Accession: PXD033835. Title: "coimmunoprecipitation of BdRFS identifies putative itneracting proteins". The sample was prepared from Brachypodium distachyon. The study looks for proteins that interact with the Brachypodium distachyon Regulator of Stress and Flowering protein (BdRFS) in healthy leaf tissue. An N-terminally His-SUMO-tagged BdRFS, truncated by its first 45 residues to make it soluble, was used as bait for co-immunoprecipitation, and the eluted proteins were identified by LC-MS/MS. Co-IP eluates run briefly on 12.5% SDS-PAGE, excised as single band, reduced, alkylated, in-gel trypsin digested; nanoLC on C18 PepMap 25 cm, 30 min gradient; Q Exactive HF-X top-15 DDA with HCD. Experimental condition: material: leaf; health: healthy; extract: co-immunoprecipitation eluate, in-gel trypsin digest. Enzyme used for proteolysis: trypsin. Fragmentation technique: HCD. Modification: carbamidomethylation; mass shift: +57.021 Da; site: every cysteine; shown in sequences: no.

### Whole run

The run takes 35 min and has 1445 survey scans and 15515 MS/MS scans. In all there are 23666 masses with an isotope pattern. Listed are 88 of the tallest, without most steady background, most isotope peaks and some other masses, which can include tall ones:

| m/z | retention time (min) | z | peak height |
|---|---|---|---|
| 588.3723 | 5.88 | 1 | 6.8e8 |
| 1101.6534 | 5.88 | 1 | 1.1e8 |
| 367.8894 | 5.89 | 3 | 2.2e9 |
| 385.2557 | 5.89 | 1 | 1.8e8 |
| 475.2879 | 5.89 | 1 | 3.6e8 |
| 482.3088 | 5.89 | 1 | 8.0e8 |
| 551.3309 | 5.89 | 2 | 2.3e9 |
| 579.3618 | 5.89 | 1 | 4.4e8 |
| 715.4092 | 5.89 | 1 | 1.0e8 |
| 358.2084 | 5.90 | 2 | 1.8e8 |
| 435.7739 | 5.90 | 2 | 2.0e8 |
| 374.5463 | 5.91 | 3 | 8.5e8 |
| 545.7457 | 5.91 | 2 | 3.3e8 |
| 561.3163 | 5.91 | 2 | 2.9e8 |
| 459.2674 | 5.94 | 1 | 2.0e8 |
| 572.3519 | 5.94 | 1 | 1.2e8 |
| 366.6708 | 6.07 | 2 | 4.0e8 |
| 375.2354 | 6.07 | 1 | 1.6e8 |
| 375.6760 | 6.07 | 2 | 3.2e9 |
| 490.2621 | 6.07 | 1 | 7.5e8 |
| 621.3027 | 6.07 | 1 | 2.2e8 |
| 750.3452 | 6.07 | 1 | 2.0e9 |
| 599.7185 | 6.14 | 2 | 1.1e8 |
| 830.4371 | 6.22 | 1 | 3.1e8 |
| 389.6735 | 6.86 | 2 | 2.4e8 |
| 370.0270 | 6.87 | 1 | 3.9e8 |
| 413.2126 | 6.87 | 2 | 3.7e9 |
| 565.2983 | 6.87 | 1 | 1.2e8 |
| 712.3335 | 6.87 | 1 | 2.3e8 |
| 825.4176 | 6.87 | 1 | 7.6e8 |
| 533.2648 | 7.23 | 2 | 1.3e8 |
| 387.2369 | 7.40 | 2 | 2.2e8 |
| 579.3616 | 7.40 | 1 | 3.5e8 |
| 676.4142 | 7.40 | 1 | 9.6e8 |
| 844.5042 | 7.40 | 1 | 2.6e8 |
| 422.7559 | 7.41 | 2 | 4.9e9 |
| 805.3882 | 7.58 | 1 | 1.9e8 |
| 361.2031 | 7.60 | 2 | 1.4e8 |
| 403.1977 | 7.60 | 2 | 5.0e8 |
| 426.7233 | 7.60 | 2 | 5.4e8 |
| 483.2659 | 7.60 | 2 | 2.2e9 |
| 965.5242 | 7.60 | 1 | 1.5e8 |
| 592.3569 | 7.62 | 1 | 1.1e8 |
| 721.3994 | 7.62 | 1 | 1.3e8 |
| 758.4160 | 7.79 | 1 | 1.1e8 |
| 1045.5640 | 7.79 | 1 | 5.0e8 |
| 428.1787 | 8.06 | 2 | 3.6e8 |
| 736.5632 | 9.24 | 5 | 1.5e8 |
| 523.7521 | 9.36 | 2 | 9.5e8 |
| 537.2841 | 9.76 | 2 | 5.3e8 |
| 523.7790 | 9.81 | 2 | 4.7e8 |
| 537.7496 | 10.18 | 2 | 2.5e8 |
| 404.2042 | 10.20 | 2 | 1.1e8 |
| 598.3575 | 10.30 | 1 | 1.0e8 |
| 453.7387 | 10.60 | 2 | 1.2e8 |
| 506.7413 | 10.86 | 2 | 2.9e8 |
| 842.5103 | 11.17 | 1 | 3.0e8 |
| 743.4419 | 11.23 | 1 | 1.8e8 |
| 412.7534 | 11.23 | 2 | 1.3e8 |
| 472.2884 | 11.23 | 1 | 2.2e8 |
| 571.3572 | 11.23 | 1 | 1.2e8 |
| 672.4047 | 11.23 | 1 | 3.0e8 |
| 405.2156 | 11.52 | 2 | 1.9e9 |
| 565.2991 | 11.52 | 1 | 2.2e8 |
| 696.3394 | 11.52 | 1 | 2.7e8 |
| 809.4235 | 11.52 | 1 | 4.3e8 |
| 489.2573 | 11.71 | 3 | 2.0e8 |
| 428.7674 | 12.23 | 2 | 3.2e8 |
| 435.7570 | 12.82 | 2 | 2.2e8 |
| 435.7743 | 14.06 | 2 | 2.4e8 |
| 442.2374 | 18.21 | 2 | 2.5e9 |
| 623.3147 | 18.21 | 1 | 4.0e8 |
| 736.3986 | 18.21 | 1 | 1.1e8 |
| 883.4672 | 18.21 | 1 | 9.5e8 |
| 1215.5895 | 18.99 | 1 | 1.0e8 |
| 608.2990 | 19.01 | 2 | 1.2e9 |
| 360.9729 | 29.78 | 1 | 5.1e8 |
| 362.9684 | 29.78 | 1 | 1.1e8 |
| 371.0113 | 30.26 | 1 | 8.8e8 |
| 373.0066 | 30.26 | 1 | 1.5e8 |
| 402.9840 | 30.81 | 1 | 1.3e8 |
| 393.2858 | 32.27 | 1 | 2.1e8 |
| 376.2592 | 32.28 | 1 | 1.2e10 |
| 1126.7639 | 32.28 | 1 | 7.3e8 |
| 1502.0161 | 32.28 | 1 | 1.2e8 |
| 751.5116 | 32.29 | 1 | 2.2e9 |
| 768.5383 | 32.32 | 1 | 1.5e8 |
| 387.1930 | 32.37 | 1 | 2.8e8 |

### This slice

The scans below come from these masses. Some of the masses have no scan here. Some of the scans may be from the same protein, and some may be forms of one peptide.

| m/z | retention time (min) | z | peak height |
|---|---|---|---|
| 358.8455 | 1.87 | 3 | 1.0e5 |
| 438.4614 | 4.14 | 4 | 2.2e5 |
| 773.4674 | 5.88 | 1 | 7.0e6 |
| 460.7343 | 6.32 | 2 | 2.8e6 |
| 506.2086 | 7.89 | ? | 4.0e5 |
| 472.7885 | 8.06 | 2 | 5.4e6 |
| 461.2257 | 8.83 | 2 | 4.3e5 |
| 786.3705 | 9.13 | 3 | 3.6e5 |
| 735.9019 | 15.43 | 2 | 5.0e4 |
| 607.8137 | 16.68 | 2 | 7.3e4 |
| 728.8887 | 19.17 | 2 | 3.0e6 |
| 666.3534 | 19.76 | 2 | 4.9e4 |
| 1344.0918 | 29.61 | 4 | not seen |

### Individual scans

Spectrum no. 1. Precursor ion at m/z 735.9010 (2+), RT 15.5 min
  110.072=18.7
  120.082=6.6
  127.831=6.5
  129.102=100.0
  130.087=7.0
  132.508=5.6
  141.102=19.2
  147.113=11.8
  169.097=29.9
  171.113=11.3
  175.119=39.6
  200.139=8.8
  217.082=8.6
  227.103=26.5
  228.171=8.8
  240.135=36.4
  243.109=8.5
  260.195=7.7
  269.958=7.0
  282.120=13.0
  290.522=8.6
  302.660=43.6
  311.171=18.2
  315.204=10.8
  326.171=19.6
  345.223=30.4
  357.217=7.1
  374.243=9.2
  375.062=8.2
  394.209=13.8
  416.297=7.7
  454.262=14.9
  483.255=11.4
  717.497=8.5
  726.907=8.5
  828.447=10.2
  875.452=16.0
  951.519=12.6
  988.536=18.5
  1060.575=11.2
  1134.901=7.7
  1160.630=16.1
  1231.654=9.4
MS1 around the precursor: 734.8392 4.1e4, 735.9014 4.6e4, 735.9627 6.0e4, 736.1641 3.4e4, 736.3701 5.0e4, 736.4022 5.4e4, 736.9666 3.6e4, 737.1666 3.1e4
Peptide: PAAATALTQDDLKR 0.99
Source protein: ribose-5-phosphate isomerase (LOC100840549, I1H368)
Ion assignments:
141.102	a2
169.097	b2
175.119	y1
240.135	b3
311.171	b4
394.209	b5-H2O
416.297	y3
483.255	b6
875.452	y7
988.536	y8
1160.630	y10
1231.654	y11

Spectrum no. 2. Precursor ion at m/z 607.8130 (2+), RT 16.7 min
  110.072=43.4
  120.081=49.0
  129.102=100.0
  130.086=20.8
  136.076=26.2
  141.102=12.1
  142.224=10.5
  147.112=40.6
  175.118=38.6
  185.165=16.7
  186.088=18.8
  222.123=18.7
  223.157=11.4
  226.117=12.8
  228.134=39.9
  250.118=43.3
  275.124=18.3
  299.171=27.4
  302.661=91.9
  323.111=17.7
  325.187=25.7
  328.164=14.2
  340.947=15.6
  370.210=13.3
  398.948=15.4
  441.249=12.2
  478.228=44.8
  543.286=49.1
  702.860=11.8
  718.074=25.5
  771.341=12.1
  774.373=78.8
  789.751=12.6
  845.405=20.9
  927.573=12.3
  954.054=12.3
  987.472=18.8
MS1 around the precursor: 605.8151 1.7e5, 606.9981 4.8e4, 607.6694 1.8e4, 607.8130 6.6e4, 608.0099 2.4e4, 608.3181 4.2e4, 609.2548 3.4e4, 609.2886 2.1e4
Peptide: LNAAAPEFT[+27.9949]PR 0.80 or other 0.20
Source protein: HTH La-type RNA-binding domain-containing protein (LOC100831659, I1I957), if the peptide is right
Ion assignments:
120.081	immonium F
175.118	y1
228.134	b2
299.171	b3
370.210	b4
441.249	b5
774.373	y6
845.405	y7
987.472	y9

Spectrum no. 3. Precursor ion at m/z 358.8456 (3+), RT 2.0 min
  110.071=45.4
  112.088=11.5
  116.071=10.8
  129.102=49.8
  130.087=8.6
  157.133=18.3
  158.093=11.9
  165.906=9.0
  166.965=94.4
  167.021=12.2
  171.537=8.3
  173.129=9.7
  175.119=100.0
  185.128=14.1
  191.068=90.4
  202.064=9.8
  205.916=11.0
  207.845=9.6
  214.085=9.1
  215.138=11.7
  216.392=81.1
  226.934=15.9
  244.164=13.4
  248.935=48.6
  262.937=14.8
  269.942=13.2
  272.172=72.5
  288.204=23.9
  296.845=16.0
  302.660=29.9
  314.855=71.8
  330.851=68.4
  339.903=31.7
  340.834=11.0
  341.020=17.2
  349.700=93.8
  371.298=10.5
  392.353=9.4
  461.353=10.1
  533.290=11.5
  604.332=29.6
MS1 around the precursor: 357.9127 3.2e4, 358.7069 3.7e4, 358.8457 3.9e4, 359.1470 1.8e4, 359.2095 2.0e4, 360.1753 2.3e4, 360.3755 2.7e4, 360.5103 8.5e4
Peptide: none found

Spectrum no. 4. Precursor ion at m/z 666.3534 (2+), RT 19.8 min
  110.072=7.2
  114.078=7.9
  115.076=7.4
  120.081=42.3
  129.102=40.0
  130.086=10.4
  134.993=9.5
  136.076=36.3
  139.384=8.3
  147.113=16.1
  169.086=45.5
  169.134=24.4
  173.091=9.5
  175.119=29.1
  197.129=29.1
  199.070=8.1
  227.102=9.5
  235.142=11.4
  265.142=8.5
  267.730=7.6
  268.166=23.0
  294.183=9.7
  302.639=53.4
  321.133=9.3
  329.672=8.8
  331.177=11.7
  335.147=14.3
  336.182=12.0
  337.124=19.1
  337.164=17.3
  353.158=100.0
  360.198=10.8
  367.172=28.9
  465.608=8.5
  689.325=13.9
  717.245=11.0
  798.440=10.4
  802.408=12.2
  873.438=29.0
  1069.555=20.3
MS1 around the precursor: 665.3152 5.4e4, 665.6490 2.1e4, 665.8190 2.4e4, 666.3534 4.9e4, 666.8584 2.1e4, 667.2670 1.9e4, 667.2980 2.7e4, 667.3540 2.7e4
Peptide: VYPVALVDDGGAR 0.99
Source protein: fructan beta-(2,1)-fructosidase (LOC100829891, A0A2K2DHB4)
Ion assignments:
136.076	immonium Y
175.119	y1
235.142	a2
268.166	internal PVA
360.198	b3
689.325	y7
802.408	y8
873.438	y9
1069.555	y11

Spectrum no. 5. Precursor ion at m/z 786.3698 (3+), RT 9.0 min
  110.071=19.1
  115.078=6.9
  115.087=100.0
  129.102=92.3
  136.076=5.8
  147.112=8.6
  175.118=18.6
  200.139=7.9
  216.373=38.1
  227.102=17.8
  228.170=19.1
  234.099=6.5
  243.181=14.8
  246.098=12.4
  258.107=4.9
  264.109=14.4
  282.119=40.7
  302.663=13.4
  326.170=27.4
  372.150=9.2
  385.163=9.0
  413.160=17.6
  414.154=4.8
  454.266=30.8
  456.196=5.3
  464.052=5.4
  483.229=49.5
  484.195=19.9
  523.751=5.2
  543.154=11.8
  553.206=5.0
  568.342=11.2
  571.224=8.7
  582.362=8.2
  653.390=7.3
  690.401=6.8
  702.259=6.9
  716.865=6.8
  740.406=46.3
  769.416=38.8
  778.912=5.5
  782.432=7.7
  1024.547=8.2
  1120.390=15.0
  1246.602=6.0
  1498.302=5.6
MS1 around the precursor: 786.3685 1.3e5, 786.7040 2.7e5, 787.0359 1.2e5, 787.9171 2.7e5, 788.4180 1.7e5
Peptide: unassigned

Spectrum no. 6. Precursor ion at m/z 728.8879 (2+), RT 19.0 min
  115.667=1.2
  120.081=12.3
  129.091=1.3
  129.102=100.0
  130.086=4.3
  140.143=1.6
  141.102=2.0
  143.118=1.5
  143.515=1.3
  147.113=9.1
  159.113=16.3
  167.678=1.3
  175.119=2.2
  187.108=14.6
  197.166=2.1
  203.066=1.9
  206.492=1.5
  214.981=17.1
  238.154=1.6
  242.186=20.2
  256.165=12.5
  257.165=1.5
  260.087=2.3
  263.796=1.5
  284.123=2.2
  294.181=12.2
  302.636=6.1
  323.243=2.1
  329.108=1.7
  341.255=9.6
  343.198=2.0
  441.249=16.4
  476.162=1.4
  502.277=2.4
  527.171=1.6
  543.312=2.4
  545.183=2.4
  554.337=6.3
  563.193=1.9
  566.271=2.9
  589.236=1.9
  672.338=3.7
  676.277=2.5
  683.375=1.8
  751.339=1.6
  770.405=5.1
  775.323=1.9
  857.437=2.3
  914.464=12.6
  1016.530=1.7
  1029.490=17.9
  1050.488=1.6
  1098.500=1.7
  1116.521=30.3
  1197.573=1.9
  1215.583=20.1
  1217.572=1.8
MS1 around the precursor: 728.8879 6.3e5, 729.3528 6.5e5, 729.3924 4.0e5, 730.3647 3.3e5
Peptide: KLVHLDLSN[+0.9840]CTR 0.30 or KLVGDDENVRPSK 0.10 or other 0.60
Another sequence also explains some of the peaks.
Source protein: NB-ARC domain-containing protein (BRADI_2g36176v3, A0A2K2DC29), if the peptide is right
Ion assignments (best match):
175.119	y1
242.186	b2
323.243	b3-H2O
341.255	b3
502.277	b9-H2O^2
751.339	y6
1098.500	y9-H2O
1116.521	y9
1197.573	y10-H2O
1215.583	y10

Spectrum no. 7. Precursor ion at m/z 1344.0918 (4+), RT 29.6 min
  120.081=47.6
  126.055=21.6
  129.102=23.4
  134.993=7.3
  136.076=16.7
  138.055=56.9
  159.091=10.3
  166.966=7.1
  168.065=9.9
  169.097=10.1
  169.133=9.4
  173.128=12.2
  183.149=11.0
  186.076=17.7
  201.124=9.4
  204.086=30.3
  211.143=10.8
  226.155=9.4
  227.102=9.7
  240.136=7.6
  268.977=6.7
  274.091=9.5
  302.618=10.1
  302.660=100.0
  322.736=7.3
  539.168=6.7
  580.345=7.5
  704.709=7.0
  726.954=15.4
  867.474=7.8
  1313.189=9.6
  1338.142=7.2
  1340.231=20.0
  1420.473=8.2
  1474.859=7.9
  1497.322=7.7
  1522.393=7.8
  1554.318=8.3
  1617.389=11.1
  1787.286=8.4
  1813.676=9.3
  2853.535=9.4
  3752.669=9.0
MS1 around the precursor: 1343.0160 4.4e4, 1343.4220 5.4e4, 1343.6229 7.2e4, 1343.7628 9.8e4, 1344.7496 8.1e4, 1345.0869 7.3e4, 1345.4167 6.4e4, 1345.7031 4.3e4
Peptide: none found

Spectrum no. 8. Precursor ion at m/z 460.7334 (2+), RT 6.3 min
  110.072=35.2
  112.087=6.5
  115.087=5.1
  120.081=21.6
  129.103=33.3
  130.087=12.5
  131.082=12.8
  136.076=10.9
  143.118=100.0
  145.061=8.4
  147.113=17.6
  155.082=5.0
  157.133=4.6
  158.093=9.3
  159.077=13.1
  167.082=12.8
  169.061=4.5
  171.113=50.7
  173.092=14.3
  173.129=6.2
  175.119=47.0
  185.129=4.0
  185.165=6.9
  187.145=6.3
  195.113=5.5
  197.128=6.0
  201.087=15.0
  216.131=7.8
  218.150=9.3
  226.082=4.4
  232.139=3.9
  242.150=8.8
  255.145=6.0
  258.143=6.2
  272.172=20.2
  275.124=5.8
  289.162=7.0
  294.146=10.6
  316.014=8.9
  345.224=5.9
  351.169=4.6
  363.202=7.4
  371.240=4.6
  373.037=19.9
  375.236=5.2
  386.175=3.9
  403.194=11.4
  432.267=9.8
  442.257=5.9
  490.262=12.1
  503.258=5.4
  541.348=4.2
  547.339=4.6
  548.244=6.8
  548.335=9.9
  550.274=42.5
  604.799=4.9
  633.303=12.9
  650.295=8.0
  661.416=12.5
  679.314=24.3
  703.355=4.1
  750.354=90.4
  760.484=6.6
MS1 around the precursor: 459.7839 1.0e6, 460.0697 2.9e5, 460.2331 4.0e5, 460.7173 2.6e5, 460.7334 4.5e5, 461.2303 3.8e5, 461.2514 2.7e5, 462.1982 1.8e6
Peptide: AVAEFNGGR 0.95
Source protein: HTH La-type RNA-binding domain-containing protein (LOC100831659, I1I957)
Ion assignments:
112.087	immonium R-NH3
120.081	immonium F
143.118	a2
158.093	y1-NH3
171.113	b2
173.092	internal AE-CO
175.119	y1
201.087	internal AE
232.139	y2
242.150	b3
289.162	y3
386.175	y4-NH3
550.274	y5
679.314	y6
750.354	y7

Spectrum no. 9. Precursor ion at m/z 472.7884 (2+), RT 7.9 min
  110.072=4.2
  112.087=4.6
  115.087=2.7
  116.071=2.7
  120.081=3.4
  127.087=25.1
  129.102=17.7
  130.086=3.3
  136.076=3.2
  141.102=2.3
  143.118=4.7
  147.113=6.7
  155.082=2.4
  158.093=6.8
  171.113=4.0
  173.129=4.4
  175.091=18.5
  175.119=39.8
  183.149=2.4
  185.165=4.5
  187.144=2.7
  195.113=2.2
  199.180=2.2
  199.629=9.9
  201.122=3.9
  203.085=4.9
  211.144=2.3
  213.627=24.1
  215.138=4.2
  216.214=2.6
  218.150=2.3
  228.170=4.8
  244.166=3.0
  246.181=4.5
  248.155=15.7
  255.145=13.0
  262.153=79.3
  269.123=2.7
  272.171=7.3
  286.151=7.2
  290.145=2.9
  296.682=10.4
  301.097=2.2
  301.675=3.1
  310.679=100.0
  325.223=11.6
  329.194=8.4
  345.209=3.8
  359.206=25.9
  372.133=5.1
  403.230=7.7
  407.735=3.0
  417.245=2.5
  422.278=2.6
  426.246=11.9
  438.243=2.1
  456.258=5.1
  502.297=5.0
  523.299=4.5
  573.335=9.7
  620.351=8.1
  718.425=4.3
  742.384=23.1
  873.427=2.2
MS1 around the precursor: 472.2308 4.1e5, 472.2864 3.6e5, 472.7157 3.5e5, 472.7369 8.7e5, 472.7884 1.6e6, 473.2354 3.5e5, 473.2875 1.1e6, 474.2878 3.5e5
Peptide: VKPPPPGPR 0.50 or VPKPPPGPR 0.20 or other 0.30
Two adjacent residues could be the other way round.
Ion assignments (best match):
112.087	immonium R-NH3
127.087	internal PG-CO
155.082	internal PG
158.093	y1-NH3
175.119	y1
195.113	internal PP
211.144	b2-NH3
213.627	y4^2
228.170	b2
255.145	y2-NH3
262.153	y5^2
272.171	y2
310.679	y6^2
325.223	b3
329.194	y3
359.206	y7^2
422.278	b4
426.246	y4
502.297	b5-NH3
523.299	y5
620.351	y6

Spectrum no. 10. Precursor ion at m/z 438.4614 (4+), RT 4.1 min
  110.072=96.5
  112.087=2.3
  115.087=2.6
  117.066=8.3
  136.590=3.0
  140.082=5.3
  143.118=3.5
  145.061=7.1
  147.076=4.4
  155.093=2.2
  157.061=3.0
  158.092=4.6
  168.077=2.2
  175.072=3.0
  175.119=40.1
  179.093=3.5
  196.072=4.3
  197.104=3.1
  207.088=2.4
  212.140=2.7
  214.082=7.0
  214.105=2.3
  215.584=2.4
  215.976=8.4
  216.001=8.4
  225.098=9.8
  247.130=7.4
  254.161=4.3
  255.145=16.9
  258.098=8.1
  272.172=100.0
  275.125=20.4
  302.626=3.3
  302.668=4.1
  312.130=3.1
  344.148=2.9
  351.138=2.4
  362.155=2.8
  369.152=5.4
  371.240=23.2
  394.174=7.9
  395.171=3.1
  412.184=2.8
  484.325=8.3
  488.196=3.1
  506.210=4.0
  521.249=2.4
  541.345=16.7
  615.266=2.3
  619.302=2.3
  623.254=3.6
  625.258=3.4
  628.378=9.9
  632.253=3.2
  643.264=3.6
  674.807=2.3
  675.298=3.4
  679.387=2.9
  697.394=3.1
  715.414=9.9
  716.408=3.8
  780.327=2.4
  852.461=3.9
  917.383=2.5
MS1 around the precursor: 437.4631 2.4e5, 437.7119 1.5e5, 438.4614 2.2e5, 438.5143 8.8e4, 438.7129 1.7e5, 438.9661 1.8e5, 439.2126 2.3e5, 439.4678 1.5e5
Peptide: TQTGDEAYNDNGLVPR via the M+1 peak 0.80 or TQTGDEAYNDN[+0.9840]GLVPR 0.05
A deamidated peptide is hard to tell from a heavier isotope of the unmodified one.
Source protein: Delta-aminolevulinic acid dehydratase (LOC100840737, I1HX14)
Ion assignments (best match):
112.087	immonium R-NH3
136.590	y2^2
158.092	y1-NH3
175.119	y1
254.161	y2-H2O
255.145	y2-NH3
272.172	y2
371.240	y3
484.325	y4
541.345	y5
632.253	b6

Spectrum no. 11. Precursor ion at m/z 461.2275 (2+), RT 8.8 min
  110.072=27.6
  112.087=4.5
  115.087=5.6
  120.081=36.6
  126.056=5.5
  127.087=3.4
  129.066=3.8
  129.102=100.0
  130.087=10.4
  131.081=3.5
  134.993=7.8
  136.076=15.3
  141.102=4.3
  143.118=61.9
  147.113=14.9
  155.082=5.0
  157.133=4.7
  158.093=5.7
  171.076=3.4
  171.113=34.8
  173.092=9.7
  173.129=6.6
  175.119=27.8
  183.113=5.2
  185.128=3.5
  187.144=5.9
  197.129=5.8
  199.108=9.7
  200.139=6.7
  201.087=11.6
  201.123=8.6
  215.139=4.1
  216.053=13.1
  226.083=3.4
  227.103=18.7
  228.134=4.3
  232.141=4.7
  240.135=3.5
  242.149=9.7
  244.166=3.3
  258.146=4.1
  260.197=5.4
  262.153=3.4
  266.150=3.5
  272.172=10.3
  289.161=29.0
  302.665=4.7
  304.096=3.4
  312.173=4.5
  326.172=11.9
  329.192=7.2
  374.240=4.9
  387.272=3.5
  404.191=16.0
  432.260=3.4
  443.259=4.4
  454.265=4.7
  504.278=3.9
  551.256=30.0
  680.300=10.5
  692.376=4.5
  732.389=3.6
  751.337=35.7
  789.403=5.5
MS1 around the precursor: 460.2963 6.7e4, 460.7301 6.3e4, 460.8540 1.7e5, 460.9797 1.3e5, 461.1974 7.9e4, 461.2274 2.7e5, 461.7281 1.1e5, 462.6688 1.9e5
Against scan 8, this peptide measures about 0.99 Da heavier. Shared peaks include scan 8's b2, b3, y1, y2 and y3. Shifted by that mass: scan 8's y5 to 551.256, y6 to 680.300, y7 to 751.337.
Peptide: AVAEFN[+0.9840]GGR 0.99
Source protein: HTH La-type RNA-binding domain-containing protein (LOC100831659, I1I957)
Ion assignments:
112.087	immonium R-NH3
120.081	immonium F
143.118	a2
158.093	y1-NH3
171.113	b2
173.092	internal AE-CO
175.119	y1
201.087	internal AE
232.141	y2
242.149	b3
289.161	y3
404.191	y4
551.256	y5
680.300	y6
751.337	y7

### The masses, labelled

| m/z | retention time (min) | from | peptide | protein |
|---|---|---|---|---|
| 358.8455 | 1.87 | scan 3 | unassigned | - |
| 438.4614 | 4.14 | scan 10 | TQTGDEAYNDNGLVPR via the M+1 peak (uncertain) | Delta-aminolevulinic acid dehydratase (I1HX14) |
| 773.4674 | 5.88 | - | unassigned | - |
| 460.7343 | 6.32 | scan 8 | AVAEFNGGR | HTH La-type RNA-binding domain-containing protein (I1I957) |
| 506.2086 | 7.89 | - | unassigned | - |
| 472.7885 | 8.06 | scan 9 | VKPPPPGPR (uncertain) | - |
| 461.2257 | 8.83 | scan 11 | AVAEFN[+0.9840]GGR | HTH La-type RNA-binding domain-containing protein (I1I957) |
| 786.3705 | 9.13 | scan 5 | unassigned | - |
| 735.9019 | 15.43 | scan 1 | PAAATALTQDDLKR | ribose-5-phosphate isomerase (I1H368) |
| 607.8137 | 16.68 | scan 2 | LNAAAPEFT[+27.9949]PR (uncertain) | HTH La-type RNA-binding domain-containing protein (I1I957), if the peptide is right |
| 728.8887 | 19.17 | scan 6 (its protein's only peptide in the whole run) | KLVHLDLSN[+0.9840]CTR (only a guess) | NB-ARC domain-containing protein (A0A2K2DC29), if the peptide is right (rests on one peptide) |
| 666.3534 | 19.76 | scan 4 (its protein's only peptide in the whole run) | VYPVALVDDGGAR | fructan beta-(2,1)-fructosidase (A0A2K2DHB4) (rests on one peptide) |
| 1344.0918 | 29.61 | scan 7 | unassigned | - |